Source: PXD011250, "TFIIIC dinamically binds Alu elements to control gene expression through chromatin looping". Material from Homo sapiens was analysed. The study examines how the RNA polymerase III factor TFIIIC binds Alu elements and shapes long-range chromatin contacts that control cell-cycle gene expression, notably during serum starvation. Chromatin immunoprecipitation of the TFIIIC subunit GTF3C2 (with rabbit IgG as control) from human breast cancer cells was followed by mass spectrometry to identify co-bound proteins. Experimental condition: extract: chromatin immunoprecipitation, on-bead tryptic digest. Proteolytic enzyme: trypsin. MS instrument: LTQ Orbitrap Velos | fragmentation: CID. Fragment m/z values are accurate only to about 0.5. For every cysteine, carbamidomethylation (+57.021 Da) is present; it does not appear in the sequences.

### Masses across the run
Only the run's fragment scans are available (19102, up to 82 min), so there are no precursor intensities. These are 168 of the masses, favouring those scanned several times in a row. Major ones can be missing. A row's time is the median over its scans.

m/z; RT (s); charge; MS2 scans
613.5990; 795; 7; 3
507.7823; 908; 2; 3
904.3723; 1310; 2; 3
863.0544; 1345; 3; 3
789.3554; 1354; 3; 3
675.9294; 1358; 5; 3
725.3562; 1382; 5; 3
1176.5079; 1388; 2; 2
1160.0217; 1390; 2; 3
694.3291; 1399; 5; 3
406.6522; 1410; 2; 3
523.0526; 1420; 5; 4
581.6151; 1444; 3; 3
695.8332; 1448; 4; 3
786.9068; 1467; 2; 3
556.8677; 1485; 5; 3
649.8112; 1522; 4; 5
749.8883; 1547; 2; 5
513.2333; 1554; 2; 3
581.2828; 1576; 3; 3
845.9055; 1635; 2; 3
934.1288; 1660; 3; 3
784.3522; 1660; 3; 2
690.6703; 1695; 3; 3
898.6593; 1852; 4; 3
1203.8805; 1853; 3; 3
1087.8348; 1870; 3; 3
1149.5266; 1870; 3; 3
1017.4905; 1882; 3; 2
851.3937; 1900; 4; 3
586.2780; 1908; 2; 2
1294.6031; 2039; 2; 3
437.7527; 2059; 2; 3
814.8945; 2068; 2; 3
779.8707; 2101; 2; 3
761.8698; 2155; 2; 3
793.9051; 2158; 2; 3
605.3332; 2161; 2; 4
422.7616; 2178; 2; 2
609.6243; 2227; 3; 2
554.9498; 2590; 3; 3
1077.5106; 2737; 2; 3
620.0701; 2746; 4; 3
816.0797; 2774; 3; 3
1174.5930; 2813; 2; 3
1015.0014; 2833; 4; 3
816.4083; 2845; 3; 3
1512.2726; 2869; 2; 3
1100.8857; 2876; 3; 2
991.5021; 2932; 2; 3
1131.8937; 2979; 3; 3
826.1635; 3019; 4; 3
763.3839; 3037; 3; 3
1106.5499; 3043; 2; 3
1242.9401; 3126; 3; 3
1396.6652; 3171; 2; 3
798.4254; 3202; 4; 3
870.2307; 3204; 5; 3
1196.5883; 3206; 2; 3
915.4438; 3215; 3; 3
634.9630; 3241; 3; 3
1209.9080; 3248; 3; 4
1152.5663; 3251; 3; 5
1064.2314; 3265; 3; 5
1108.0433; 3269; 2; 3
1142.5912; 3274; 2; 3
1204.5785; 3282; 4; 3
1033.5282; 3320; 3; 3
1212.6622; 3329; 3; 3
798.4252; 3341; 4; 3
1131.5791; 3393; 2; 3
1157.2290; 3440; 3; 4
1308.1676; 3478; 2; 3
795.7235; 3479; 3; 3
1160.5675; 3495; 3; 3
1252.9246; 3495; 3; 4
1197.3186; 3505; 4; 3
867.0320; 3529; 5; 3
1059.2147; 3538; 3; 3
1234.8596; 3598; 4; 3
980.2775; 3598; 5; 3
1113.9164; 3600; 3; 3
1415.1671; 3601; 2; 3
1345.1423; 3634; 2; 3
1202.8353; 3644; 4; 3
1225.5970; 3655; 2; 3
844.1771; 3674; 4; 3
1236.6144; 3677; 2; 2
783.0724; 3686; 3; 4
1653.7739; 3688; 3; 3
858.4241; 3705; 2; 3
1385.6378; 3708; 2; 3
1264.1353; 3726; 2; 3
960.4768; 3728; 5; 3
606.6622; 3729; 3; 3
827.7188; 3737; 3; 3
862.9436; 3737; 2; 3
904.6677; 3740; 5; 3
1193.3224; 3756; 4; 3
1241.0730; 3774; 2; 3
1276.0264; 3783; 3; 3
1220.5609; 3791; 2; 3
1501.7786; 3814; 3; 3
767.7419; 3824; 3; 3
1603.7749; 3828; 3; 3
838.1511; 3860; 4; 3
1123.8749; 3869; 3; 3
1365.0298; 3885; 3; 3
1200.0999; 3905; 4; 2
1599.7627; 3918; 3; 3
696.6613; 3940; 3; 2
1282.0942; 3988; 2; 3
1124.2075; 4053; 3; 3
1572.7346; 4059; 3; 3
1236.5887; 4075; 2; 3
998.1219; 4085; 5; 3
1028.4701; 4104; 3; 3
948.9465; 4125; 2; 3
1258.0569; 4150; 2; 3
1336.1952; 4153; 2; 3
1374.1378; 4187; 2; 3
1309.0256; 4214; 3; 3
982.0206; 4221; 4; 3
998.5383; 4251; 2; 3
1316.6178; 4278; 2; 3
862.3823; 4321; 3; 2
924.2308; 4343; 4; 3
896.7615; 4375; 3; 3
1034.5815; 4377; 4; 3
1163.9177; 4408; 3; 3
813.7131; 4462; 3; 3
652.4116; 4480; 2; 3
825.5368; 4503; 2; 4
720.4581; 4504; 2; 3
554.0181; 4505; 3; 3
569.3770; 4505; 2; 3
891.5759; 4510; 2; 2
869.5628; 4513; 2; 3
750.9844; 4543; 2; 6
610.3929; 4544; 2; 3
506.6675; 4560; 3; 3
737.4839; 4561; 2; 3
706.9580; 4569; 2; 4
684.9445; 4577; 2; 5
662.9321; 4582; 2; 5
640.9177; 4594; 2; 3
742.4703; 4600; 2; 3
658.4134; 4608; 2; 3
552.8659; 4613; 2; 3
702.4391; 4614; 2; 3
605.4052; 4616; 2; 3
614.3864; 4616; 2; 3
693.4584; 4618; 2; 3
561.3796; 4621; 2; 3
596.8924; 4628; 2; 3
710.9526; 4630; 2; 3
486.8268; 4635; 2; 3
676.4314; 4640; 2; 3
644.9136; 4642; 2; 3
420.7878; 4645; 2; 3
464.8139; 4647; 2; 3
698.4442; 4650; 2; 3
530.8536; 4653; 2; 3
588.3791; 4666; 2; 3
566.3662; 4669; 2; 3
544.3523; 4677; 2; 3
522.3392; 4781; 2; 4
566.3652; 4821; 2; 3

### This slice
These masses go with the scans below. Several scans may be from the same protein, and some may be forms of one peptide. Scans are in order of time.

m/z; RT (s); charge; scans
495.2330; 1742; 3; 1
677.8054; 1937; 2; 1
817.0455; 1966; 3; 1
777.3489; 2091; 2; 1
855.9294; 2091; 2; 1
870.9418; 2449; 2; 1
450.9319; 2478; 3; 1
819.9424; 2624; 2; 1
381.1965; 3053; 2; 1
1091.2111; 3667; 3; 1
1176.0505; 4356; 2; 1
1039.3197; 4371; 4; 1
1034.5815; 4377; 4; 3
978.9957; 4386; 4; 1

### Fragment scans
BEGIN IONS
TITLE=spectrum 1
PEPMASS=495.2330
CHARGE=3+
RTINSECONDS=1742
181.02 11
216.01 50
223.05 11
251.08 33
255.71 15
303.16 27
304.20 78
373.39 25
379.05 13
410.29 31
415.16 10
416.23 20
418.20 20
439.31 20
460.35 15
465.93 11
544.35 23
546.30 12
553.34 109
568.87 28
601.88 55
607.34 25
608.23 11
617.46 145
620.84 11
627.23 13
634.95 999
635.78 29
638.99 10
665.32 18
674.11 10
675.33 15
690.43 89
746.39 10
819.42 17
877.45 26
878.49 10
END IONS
Annotation:
- 303.16: y2 +RK
- 877.45: y7
- 553.34: y9++ +EV
- 634.95: y10++ +Y
- 216.01: b2 +SQ
- 607.34: b5 +YEV
- 304.20: b5++
- 544.35: y9-H2O++
- 608.23: b5 iso1
- 878.49: y7 iso1
Best candidate: SQYEVMAEQN[+0.9840]RK (0.85) or something else (0.15)

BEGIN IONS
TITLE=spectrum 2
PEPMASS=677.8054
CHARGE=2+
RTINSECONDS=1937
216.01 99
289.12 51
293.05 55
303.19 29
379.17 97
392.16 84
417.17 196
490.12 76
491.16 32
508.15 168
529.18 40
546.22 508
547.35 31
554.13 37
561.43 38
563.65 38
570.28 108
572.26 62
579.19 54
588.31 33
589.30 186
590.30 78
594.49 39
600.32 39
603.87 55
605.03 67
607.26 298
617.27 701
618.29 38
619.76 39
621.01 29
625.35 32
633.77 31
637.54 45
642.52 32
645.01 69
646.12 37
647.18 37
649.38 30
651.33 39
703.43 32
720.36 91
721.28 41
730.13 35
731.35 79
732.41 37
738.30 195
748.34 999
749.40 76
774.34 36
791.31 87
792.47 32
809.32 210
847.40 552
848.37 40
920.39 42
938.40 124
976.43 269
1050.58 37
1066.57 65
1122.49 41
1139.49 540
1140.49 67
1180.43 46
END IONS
Against scan 1, the neutral mass is about 129.08 Da lighter. Shared peaks include that scan's b2 and b5. Moved by the same mass, divided by the ion's charge: that scan's y7 to 748.34 (y6 here), y10++ to 570.28 (y9++ here).
Annotation:
- 289.12: y2 +NR
- 417.17: y3 +Q
- 546.22: y4 +E
- 617.27: y5 +A
- 748.34: y6 +M
- 847.40: y7 +V
- 976.43: y8 +E
- 1139.49: y9 +Y
- 570.28: y9++
- 216.01: b2 +SQ
- 379.17: b3 +Y
- 508.15: b4 +E
- 607.26: b5 +V
- 738.30: b6 +M
- 809.32: b7 +A
- 938.40: b8 +E
- 1066.57: b9 +Q
- 1180.43: b10 +N
- 529.18: y4-NH3
- 600.32: y5-NH3
- 731.35: y6-NH3
- 1122.49: y9-NH3
- 490.12: b4-H2O
- 589.30: b5-H2O
- 720.36: b6-H2O
- 791.31: b7-H2O
- 920.39: b8-H2O
- 547.35: y4 iso1
- 618.29: y5 iso1
- 732.41: y6-NH3 iso1
- 749.40: y6 iso1
- 792.47: b7-H2O iso1
- 848.37: y7 iso1
- 1140.49: y9 iso1
Best candidate: SQYEVMAEQNR (0.99)

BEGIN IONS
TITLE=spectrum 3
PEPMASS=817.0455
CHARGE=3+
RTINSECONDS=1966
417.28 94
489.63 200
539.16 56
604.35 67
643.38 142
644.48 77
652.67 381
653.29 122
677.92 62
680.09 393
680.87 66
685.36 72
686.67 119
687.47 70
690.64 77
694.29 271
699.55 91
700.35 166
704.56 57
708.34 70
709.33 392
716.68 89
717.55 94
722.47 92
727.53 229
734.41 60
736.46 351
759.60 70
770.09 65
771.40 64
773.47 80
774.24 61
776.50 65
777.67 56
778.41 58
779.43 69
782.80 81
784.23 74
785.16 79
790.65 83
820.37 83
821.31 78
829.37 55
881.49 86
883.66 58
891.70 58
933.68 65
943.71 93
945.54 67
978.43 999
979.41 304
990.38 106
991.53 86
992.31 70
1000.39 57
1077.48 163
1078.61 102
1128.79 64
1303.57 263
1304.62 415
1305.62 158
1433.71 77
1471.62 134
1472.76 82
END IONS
Annotation:
- 881.49: y9
- 978.43: y10 +P
- 489.63: y10++
- 1077.48: y11 +V
- 829.37: b8
- 686.67: b13++
- 1471.62: b14 +V
- 736.46: b14++
- 785.16: b15++ +P
- 943.71: b19++
- 1000.39: b20++ +I
- 677.92: b13-H2O++
- 727.53: b14-H2O++
- 979.41: y10 iso1
- 1078.61: y11 iso1
- 1472.76: b14 iso1
Best candidate: GKLSAEENPDDSEVPSSSGIN[+0.9840]STK (0.85) or something else (0.15)

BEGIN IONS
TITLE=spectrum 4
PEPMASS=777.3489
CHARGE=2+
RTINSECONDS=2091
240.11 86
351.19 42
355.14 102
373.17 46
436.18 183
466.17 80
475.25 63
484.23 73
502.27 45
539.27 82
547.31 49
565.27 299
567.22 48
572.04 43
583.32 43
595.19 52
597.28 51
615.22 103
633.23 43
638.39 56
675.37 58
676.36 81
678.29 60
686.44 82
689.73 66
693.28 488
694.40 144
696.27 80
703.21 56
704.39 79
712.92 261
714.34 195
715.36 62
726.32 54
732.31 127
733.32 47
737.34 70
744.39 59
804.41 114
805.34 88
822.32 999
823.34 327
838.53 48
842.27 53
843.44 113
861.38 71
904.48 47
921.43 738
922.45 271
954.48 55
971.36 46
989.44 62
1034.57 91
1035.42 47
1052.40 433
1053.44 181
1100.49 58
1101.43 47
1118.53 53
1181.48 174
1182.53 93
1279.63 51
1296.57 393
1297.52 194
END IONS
Annotation:
- 436.18: y3 +FNR
- 565.27: y4 +E
- 693.28: y5 +Q
- 822.32: y6 +E
- 921.43: y7 +V
- 1052.40: y8 +M
- 1181.48: y9 +E
- 1296.57: y10 +D
- 712.92: y11++ +K
- 373.17: b3 +EKD
- 502.27: b4 +E
- 633.23: b5 +M
- 732.31: b6 +V
- 861.38: b7 +E
- 989.44: b8 +Q
- 1118.53: b9 +E
- 547.31: y4-H2O
- 675.37: y5-H2O
- 676.36: y5-NH3
- 804.41: y6-H2O
- 240.11: b2-H2O
- 355.14: b3-H2O
- 484.23: b4-H2O
- 615.22: b5-H2O
- 714.34: b6-H2O
- 843.44: b7-H2O
- 971.36: b8-H2O
- 1100.49: b9-H2O
- 694.40: y5 iso1
- 733.32: b6 iso1
- 823.34: y6 iso1
- 922.45: y7 iso1
- 1053.44: y8 iso1
- 1182.53: y9 iso1
- 1297.52: y10 iso1
Best candidate: EKDEMVEQEFNR (0.99)

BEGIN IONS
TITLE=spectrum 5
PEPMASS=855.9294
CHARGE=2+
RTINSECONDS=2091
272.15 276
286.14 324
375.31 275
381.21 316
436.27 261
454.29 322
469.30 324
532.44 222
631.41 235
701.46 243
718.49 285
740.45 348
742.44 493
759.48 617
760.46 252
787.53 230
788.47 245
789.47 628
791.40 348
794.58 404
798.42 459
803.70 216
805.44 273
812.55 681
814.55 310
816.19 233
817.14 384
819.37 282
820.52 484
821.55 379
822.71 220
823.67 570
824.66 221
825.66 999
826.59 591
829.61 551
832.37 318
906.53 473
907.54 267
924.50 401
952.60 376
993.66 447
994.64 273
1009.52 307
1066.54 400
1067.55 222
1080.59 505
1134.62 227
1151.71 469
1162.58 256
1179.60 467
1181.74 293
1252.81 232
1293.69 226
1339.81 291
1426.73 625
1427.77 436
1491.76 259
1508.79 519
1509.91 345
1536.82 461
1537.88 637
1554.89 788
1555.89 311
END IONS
Annotation:
- 532.44: y6
- 759.48: y9 +GGL
- 906.53: y10 +F
- 993.66: y11 +S
- 1080.59: y12 +S
- 1181.74: y13 +T
- 1252.81: y14 +A
- 1339.81: y15 +S
- 1426.73: y16 +S
- 1554.89: y17 +Q
- 631.41: b6
- 718.49: b7 +S
- 805.44: b8 +S
- 952.60: b9 +F
- 1009.52: b10 +G
- 1066.54: b11 +G
- 1179.60: b12 +L
- 1293.69: b14 +GG
- 1536.82: b17 +GSV
- 701.46: b7-NH3
- 787.53: b8-H2O
- 788.47: b8-NH3
- 1162.58: b12-NH3
- 760.46: y9 iso1
- 907.54: y10 iso1
- 994.64: y11 iso1
- 1067.55: b11 iso1
- 1427.77: y16 iso1
- 1555.89: y17 iso1
Best candidate: RQSSATSSFGGLGGGSVR (0.99)

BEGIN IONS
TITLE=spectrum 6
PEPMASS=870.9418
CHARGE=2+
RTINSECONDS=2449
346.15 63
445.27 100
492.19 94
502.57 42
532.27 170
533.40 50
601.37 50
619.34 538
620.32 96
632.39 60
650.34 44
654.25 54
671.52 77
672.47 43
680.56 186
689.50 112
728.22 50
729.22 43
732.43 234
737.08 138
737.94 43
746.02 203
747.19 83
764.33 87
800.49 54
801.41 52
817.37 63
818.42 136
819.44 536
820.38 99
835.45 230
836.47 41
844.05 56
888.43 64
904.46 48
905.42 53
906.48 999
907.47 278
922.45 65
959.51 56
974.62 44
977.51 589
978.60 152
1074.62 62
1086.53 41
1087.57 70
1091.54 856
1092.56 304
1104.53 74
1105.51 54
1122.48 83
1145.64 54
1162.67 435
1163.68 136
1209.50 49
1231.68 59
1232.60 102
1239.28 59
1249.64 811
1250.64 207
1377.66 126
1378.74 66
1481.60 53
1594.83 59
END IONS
Annotation:
- 445.27: y4
- 532.27: y5 +S
- 619.34: y6 +S
- 732.43: y7 +L
- 819.44: y8 +S
- 906.48: y9 +S
- 977.51: y10 +A
- 1091.54: y11 +N
- 1162.67: y12 +A
- 1249.64: y13 +S
- 1377.66: y14 +Q
- 689.50: y14++
- 746.02: y15++ +L
- 492.19: b4
- 650.34: b6 +SA
- 764.33: b7 +N
- 835.45: b8 +A
- 922.45: b9 +S
- 1122.48: b11 +SL
- 1209.50: b12 +S
- 1481.60: b15 +SGQ
- 1594.83: b16 +L
- 601.37: y6-H2O
- 888.43: y9-H2O
- 959.51: y10-H2O
- 1074.62: y11-NH3
- 1145.64: y12-NH3
- 1231.68: y13-H2O
- 1232.60: y13-NH3
- 680.56: y14-H2O++
- 737.08: y15-H2O++
- 346.15: b3-H2O
- 632.39: b6-H2O
- 817.37: b8-H2O
- 818.42: b8-NH3
- 904.46: b9-H2O
- 905.42: b9-NH3
- 1104.53: b11-H2O
- 533.40: y5 iso1
- 620.32: y6 iso1
- 820.38: y8 iso1
- 836.47: b8 iso1
- 907.47: y9 iso1
- 978.60: y10 iso1
- 1092.56: y11 iso1
- 1163.68: y12 iso1
- 1250.64: y13 iso1
- 1378.74: y14 iso1
Best candidate: YSLQSANASSLSSGQLK (0.99)

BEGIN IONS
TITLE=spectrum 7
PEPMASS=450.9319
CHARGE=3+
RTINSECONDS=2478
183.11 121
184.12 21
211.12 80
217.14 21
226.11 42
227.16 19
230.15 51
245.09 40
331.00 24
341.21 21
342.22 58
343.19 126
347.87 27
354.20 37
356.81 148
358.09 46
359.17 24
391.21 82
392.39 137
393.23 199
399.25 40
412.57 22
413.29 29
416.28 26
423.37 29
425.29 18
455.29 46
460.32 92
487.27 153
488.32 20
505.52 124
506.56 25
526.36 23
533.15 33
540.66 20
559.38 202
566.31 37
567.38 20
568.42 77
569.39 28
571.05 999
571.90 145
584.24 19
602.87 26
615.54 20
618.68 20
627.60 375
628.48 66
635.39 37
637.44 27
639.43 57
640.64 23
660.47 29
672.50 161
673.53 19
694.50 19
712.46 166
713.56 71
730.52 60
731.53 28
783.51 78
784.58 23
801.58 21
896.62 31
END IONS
Annotation:
- 487.27: y4
- 712.46: y6 +PK
- 356.81: y6++
- 783.51: y7 +A
- 392.39: y7++
- 896.62: y8 +I
- 505.52: y9++ +L
- 571.05: y10++ +M
- 627.60: y11++ +L
- 211.12: b2 +PL
- 342.22: b3 +M
- 455.29: b4 +L
- 568.42: b5 +I
- 639.43: b6 +A
- 602.87: b11++
- 183.11: a2
- 488.32: y4 iso1
- 569.39: b5 iso1
- 713.56: y6 iso1
- 784.58: y7 iso1
Best candidate: PLMLIAPKPQDK (0.99)

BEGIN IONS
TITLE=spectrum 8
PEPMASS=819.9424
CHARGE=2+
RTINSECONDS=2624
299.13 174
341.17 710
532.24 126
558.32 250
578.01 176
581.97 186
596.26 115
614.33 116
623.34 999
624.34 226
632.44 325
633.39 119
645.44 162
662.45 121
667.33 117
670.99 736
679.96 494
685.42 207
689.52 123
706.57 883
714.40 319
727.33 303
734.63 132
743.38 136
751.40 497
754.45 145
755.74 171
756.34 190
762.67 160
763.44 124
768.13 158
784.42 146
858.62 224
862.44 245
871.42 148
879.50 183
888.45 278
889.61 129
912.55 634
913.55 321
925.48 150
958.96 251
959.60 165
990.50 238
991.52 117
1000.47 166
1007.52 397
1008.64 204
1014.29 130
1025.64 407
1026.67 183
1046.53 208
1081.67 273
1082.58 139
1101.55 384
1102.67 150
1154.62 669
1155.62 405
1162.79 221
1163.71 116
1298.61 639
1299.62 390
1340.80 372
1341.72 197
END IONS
Annotation: nothing assigned
Best candidate: unidentified

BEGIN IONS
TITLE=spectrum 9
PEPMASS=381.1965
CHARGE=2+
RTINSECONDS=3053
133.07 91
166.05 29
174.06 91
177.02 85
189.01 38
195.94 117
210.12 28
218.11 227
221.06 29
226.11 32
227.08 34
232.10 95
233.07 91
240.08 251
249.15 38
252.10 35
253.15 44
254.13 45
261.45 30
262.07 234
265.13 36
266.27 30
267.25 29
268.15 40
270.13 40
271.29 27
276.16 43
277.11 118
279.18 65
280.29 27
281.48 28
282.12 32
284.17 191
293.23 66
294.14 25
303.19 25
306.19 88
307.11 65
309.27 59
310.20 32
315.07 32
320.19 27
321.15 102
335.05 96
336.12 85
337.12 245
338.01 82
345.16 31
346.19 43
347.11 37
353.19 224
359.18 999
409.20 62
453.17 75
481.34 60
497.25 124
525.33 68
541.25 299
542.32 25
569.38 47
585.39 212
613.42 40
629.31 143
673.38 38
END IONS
Annotation: nothing assigned
Best candidate: no confident match

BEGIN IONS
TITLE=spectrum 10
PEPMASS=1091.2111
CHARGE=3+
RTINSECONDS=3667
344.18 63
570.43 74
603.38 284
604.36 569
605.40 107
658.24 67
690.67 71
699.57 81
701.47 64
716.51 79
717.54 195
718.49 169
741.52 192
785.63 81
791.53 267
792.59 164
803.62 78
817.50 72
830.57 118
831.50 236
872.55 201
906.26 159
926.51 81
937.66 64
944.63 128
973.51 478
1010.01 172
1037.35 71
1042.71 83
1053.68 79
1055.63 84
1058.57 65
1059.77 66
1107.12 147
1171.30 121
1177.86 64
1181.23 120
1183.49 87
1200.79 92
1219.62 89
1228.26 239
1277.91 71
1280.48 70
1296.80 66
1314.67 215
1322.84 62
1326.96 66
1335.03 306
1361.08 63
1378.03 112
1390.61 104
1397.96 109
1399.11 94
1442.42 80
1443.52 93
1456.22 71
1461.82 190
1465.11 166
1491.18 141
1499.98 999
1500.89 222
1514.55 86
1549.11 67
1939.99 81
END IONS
Annotation:
- 741.52: y6
- 872.55: y7 +M
- 973.51: y8 +T
- 1314.67: y11 +NQV
- 1461.82: y12 +F
- 1058.57: y17++
- 1107.12: y18++ +P
- 1171.30: y19++ +K
- 1228.26: y20++ +N
- 1277.91: y21++ +V
- 1465.11: y24++ +MEN
- 1514.55: y25++ +V
- 1010.01: y25+++
- 1053.68: y26+++ +M
- 344.18: b3 +IMV
- 817.50: b7
- 1059.77: b9 +NK
- 1397.96: b12 +PQL
- 699.57: b12++
- 906.26: b15++ +WNI
- 1442.42: b24++
- 1499.98: b25++ +D
- 1055.63: y9-NH3
- 1296.80: y11-H2O
- 701.47: b6-NH3
- 1939.99: b16-H2O
- 604.36: y5 or b5
- 1200.79: b20++ or y10
- 1335.03: y22++ or b22++
- 1399.11: b12 iso1
Best candidate: IMVMENVNKPQLWNIFNQVTMHSQDVR (0.99)

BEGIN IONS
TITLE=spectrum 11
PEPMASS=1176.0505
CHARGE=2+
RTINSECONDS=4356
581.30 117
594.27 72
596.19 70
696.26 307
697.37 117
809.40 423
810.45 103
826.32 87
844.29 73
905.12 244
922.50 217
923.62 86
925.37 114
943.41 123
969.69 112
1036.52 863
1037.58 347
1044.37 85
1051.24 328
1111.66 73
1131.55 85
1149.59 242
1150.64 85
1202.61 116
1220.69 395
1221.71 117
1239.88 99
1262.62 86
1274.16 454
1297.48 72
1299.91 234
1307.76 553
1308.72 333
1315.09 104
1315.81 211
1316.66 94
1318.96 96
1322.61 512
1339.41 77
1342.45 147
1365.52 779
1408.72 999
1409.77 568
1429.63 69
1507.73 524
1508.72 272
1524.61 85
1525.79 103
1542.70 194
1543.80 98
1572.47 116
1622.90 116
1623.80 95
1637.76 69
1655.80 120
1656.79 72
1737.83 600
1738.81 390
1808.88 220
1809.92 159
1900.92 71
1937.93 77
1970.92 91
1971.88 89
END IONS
Annotation:
- 581.30: y5
- 696.26: y6 +D
- 809.40: y7 +I
- 922.50: y8 +I
- 1036.52: y9 +N
- 1149.59: y10 +I
- 1220.69: y11 +A
- 1307.76: y12 +S
- 1408.72: y13 +T
- 1507.73: y14 +V
- 1622.90: y15 +D
- 1737.83: y16 +N[+0.9840]
- 1808.88: y17 +A
- 905.12: y17++
- 1937.93: y18 +E
- 969.69: y18++
- 1051.24: y19++ +Y
- 844.29: b7
- 943.41: b8 +V
- 1044.37: b9 +T
- 1429.63: b13
- 1542.70: b14 +I
- 1655.80: b15 +I
- 1970.92: b18 +DEA
- 596.19: b5-H2O
- 826.32: b7-H2O
- 925.37: b8-H2O
- 1297.48: b12-H2O
- 1524.61: b14-H2O
- 1637.76: b15-H2O
- 1131.55: y10-H2O or b10
- 1202.61: y11-H2O or b11
- 697.37: y6 iso1
- 810.45: y7 iso1
- 923.62: y8 iso1
- 1037.58: y9 iso1
- 1150.64: y10 iso1
- 1221.71: y11 iso1
- 1308.72: y12 iso1
- 1409.77: y13 iso1
- 1508.72: y14 iso1
- 1543.80: b14 iso1
- 1623.80: y15 iso1
- 1656.79: b15 iso1
- 1738.81: y16 iso1
- 1809.92: y17 iso1
- 1971.88: b18 iso1
Best candidate: SYYEAN[+0.9840]DVTSAINIIDEAFSK (0.95)

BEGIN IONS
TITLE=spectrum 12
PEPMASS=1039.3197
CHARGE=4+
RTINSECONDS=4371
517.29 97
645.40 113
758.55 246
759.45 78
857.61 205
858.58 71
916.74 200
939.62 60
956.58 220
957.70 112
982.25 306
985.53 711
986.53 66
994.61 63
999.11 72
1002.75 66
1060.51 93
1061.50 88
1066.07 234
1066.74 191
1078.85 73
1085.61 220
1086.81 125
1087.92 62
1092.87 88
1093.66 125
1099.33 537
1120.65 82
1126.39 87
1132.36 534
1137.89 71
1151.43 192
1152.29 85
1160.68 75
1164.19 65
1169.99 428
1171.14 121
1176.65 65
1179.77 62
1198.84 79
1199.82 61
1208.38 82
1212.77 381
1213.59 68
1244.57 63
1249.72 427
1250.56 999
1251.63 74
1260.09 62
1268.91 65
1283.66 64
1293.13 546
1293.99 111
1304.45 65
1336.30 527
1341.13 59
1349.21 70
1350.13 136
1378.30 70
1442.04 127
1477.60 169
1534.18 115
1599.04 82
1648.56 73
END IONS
Annotation:
- 517.29: y4
- 645.40: y5 +Q
- 758.55: y6 +I
- 857.61: y7 +V
- 956.58: y8 +V
- 1085.61: y9 +E
- 1198.84: y10 +L
- 1160.68: y21++
- 1249.72: b22++
- 1350.13: b24++ +SL
- 1378.30: b25++ +G
- 1477.60: b27++ +QA
- 985.53: b27+++
- 1534.18: b28++ +L
- 1599.04: b29++ +E
- 1648.56: b30++ +V
- 1099.33: b30+++
- 1132.36: b31+++ +V
- 1169.99: b32+++ +I
- 1212.77: b33+++ +Q
- 1250.56: b34+++ +L
- 1336.30: b36+++ +QE
- 939.62: y8-NH3
- 1293.13: b23++ or b35+++
- 759.45: y6 iso1
- 858.58: y7 iso1
- 957.70: y8 iso1
- 1199.82: y10 iso1
Best candidate: LLEATSYLSHQLDFN[+0.9840]VLNNKPVSLGQALEVVIQLQEK via the M+2 peak (0.35) or LLEATSYLSHQLDFNVLNNKPVSLGQALEVVIQLQEK via the M+3 peak (0.20) or LLEATSYLSHQLDFNVLNN[+0.9840]KPVSLGQALEVVIQLQEK via the M+2 peak (0.10) or LLEATSYLSHQLDFNVLN[+0.9840]NKPVSLGQALEVVIQLQEK via the M+2 peak (0.10) or something else (0.25)

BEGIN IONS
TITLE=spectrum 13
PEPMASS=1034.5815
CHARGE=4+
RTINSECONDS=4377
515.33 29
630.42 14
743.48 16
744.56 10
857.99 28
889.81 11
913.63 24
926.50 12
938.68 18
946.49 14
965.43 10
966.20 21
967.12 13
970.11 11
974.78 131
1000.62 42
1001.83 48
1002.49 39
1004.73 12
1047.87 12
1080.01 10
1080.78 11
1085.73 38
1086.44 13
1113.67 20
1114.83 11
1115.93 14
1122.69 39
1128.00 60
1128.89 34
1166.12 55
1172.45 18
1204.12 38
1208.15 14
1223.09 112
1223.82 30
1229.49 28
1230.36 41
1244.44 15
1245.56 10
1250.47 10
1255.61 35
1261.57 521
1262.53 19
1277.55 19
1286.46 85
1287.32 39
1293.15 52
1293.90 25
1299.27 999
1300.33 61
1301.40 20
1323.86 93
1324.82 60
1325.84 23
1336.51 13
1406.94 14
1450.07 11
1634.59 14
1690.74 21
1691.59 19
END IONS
Annotation:
- 515.33: y5
- 913.63: y9
- 1000.62: y10 +S
- 1113.67: y11 +L
- 1323.86: y13 +PL
- 1223.09: y34+++
- 1114.83: y11 iso1
- 1324.82: y13 iso1
Best candidate: LQLN[+0.9840]GNLQLELAQVLAQERPKLPEDPLLSGLLDSPALK (0.60) or LQLNGN[+0.9840]LQLELAQVLAQERPKLPEDPLLSGLLDSPALK (0.10) or something else (0.30)

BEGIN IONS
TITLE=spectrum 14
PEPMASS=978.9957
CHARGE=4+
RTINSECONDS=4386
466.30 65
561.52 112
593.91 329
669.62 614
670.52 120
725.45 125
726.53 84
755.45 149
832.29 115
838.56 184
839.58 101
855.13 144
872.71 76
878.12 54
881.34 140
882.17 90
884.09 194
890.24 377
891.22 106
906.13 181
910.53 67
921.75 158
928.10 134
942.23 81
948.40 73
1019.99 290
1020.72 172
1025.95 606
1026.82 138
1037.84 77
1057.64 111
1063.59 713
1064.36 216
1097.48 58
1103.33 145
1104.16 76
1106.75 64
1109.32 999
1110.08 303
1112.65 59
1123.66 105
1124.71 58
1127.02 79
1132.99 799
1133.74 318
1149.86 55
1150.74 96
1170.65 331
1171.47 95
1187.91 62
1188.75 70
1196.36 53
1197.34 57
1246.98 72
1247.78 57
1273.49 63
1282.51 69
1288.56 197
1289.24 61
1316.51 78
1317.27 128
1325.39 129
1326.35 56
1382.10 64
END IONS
Annotation:
- 466.30: y3 +YQR
- 755.45: y19+++
- 1197.34: y20++ +E
- 855.13: y22+++ +GI
- 884.09: y23+++ +S
- 1382.10: y24++ +I
- 1063.59: y28+++
- 1109.32: y29+++ +H
- 1170.65: y31+++ +LA
- 725.45: b7
- 1150.74: b11
- 1288.56: b25++
- 1123.66: y19-H2O++
- 838.56: b8 or y6
- 1025.95: y27+++ or b29+++
- 1132.99: y19++ or y30+++
Best candidate: FGAQLAHIQALISGIEAQLGDVRADSERQN[+0.9840]QEYQR (0.35) or FGAQLAHIQALISGIEAQLGDVRADSERQ[+0.9840]NQEYQR (0.15) or FGAQLAHIQALISGIEAQLGDVRADSERQNQ[+0.9840]EYQR (0.15) or FGAQLAHIQALISGIEAQ[+0.9840]LGDVRADSERQNQEYQR (0.15) or something else (0.20)

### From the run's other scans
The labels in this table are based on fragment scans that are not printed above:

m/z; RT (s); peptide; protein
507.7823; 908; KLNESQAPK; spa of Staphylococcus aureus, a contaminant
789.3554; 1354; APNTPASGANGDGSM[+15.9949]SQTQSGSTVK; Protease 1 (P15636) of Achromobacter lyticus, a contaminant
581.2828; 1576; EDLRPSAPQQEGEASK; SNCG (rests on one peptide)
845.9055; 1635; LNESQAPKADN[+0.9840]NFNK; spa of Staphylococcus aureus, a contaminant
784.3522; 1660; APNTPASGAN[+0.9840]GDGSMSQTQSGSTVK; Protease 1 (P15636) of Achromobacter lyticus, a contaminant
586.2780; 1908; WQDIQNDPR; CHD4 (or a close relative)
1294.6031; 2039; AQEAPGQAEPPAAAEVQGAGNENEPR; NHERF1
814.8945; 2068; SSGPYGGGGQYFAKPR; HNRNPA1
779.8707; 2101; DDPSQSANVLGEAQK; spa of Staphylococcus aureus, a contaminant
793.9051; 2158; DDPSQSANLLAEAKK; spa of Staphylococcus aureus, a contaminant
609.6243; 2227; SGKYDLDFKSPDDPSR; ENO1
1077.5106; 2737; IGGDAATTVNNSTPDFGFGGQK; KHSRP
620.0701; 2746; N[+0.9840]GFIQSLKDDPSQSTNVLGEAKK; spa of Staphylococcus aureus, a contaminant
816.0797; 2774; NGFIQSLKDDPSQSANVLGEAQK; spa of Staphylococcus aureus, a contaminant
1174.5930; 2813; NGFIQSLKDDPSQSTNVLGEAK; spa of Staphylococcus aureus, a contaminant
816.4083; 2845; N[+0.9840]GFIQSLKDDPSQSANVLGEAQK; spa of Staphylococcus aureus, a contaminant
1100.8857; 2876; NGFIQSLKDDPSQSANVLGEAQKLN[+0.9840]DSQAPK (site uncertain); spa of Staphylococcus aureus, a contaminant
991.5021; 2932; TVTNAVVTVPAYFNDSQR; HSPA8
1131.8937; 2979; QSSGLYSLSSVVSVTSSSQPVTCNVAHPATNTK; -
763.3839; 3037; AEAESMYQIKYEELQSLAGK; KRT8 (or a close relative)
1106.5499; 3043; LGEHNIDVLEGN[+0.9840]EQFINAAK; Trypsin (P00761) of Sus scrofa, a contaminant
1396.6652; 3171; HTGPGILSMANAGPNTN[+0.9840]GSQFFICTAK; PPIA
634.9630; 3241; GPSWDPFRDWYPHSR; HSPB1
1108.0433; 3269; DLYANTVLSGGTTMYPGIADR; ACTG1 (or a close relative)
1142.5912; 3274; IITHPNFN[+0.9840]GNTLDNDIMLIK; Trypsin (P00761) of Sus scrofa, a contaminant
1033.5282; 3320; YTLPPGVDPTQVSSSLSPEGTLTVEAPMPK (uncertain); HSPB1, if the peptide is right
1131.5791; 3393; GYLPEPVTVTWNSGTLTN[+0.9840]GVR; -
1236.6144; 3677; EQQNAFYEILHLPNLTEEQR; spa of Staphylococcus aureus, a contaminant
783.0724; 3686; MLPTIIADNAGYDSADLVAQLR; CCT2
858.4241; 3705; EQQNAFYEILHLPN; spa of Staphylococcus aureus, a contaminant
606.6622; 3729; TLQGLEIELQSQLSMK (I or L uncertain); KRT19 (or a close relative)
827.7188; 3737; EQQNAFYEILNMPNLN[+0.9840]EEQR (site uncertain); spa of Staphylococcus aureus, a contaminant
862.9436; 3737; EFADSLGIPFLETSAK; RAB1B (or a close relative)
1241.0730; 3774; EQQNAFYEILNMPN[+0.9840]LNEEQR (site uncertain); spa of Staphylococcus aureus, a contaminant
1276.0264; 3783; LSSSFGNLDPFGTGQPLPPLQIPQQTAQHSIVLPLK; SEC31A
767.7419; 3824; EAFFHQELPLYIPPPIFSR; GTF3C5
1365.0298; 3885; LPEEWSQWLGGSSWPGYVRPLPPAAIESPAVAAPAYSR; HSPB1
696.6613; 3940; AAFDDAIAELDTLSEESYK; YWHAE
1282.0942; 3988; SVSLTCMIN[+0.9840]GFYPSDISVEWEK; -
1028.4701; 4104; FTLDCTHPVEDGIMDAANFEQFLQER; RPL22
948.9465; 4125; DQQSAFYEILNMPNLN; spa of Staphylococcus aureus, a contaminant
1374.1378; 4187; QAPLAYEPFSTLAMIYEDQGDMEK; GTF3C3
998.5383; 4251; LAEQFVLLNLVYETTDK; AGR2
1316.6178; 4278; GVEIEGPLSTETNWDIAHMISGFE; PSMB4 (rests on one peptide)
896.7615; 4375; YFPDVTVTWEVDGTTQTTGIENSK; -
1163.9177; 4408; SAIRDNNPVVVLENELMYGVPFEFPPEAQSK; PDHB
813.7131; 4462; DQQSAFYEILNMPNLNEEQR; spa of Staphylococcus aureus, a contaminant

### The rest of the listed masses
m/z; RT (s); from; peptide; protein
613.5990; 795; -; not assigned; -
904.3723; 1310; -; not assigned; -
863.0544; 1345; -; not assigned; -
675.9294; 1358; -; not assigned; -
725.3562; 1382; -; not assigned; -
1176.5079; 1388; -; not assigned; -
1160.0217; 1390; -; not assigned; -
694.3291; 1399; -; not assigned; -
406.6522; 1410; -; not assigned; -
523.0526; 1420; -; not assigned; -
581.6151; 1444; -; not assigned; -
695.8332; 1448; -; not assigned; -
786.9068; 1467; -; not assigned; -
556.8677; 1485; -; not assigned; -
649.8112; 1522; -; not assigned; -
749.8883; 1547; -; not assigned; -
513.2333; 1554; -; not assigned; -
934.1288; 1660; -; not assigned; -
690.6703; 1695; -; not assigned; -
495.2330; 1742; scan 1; SQYEVMAEQN[+0.9840]RK; KRT19 (or a close relative)
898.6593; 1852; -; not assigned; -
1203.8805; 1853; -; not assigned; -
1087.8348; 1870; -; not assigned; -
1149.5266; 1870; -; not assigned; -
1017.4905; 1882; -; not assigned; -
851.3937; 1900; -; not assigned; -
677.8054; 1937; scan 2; SQYEVMAEQNR; KRT19 (or a close relative)
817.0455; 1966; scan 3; GKLSAEENPDDSEVPSSSGIN[+0.9840]STK; GTF3C3
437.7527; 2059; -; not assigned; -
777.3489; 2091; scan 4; EKDEMVEQEFNR; KDM1A
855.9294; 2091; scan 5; RQSSATSSFGGLGGGSVR; KRT19 (or a close relative)
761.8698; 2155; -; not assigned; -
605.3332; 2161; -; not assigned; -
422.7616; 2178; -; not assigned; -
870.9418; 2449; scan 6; YSLQSANASSLSSGQLK; ADNP
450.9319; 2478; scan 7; PLMLIAPKPQDK; ADNP
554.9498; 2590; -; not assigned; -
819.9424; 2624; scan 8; not assigned; -
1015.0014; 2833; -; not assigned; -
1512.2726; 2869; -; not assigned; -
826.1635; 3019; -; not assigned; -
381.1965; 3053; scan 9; not assigned; -
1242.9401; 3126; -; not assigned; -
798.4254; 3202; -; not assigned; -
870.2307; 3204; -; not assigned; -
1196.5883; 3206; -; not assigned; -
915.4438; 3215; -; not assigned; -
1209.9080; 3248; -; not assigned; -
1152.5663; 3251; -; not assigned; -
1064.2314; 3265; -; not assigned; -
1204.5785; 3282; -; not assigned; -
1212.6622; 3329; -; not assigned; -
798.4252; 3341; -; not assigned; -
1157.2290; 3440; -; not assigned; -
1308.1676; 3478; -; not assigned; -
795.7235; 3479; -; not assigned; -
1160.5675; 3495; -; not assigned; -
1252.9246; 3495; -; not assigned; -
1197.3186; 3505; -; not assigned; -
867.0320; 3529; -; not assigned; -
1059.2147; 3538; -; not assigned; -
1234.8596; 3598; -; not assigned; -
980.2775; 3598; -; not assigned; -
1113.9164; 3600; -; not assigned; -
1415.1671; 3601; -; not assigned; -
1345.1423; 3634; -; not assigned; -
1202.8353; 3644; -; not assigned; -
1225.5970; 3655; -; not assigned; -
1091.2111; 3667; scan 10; IMVMENVNKPQLWNIFNQVTMHSQDVR; GTF3C3
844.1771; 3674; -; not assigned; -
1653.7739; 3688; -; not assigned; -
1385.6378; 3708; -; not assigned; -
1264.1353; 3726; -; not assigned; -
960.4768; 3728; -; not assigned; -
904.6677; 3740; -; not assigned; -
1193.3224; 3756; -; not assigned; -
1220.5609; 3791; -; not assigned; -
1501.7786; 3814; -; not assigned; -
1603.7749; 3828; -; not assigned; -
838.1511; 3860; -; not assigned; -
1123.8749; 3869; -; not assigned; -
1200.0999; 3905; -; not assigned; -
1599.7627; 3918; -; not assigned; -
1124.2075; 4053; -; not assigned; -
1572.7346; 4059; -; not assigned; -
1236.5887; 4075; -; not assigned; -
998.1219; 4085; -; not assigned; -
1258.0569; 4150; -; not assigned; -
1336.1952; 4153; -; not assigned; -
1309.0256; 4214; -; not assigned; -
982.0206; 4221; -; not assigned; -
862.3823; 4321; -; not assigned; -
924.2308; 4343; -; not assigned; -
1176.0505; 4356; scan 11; SYYEAN[+0.9840]DVTSAINIIDEAFSK; GTF3C3
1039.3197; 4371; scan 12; LLEATSYLSHQLDFN[+0.9840]VLNNKPVSLGQALEVVIQLQEK via the M+2 peak (only a guess); KDM1A, if the peptide is right
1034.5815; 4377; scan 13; LQLN[+0.9840]GNLQLELAQVLAQERPKLPEDPLLSGLLDSPALK (uncertain); FASN, if the peptide is right
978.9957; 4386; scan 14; FGAQLAHIQALISGIEAQLGDVRADSERQN[+0.9840]QEYQR (only a guess); KRT19 (or a close relative), if the peptide is right
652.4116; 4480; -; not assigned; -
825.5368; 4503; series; probably an ethoxylated polymer, in a series 44.026 Da apart in neutral mass; -
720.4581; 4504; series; probably an ethoxylated polymer, in a series 44.026 Da apart in neutral mass; -
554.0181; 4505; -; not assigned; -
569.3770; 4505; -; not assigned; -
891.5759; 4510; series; probably an ethoxylated polymer, in a series 44.026 Da apart in neutral mass; -
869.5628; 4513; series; probably an ethoxylated polymer, in a series 44.026 Da apart in neutral mass; -
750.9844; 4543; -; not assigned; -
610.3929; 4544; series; probably an ethoxylated polymer, in a series 44.026 Da apart in neutral mass; -
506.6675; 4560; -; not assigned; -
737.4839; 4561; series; probably an ethoxylated polymer, in a series 44.026 Da apart in neutral mass; -
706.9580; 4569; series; probably an ethoxylated polymer, in a series 44.026 Da apart in neutral mass; -
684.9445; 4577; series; probably an ethoxylated polymer, in a series 44.026 Da apart in neutral mass; -
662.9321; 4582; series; probably an ethoxylated polymer, in a series 44.026 Da apart in neutral mass; -
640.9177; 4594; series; probably an ethoxylated polymer, in a series 44.026 Da apart in neutral mass; -
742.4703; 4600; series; probably an ethoxylated polymer, in a series 44.026 Da apart in neutral mass; -
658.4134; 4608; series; probably an ethoxylated polymer, in a series 44.026 Da apart in neutral mass; -
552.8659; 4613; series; probably an ethoxylated polymer, in a series 44.026 Da apart in neutral mass; -
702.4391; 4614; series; probably an ethoxylated polymer, in a series 44.026 Da apart in neutral mass; -
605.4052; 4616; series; probably an ethoxylated polymer, in a series 44.026 Da apart in neutral mass; -
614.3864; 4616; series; probably an ethoxylated polymer, in a series 44.026 Da apart in neutral mass; -
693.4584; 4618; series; probably an ethoxylated polymer, in a series 44.026 Da apart in neutral mass; -
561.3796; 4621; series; probably an ethoxylated polymer, in a series 44.026 Da apart in neutral mass; -
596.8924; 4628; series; probably an ethoxylated polymer, in a series 44.026 Da apart in neutral mass; -
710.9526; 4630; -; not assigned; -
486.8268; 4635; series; probably an ethoxylated polymer, in a series 44.026 Da apart in neutral mass; -
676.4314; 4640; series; probably an ethoxylated polymer, in a series 44.026 Da apart in neutral mass; -
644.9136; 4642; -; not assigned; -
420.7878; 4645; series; probably an ethoxylated polymer, in a series 44.026 Da apart in neutral mass; -
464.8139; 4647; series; probably an ethoxylated polymer, in a series 44.026 Da apart in neutral mass; -
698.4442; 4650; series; probably an ethoxylated polymer, in a series 44.026 Da apart in neutral mass; -
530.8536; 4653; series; probably an ethoxylated polymer, in a series 44.026 Da apart in neutral mass; -
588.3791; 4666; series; probably an ethoxylated polymer, in a series 44.026 Da apart in neutral mass; -
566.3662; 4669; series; probably an ethoxylated polymer, in a series 44.026 Da apart in neutral mass; -
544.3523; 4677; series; probably an ethoxylated polymer, in a series 44.026 Da apart in neutral mass; -
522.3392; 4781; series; probably an ethoxylated polymer, in a series 44.026 Da apart in neutral mass; -
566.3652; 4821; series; probably an ethoxylated polymer, in a series 44.026 Da apart in neutral mass; -

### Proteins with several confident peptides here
- Scans 1, 2 and 5: 3 peptides of Keratin, type I cytoskeletal 19 (KRT19, P08727). These scans cover residues 7-24 and 254-265 of its 400 residues. Scan 14 may belong here too.
- Scans 3, 10 and 11: 3 peptides of General transcription factor 3C polypeptide 3 (GTF3C3, Q9Y5Q9). These scans cover residues 40-63, 299-319 and 691-717 of its 886 residues.
- Scans 6 and 7: 2 peptides of Activity-dependent neuroprotector homeobox protein (ADNP, Q9H2P0). These scans cover residues 267-278 and 392-408 of its 1102 residues.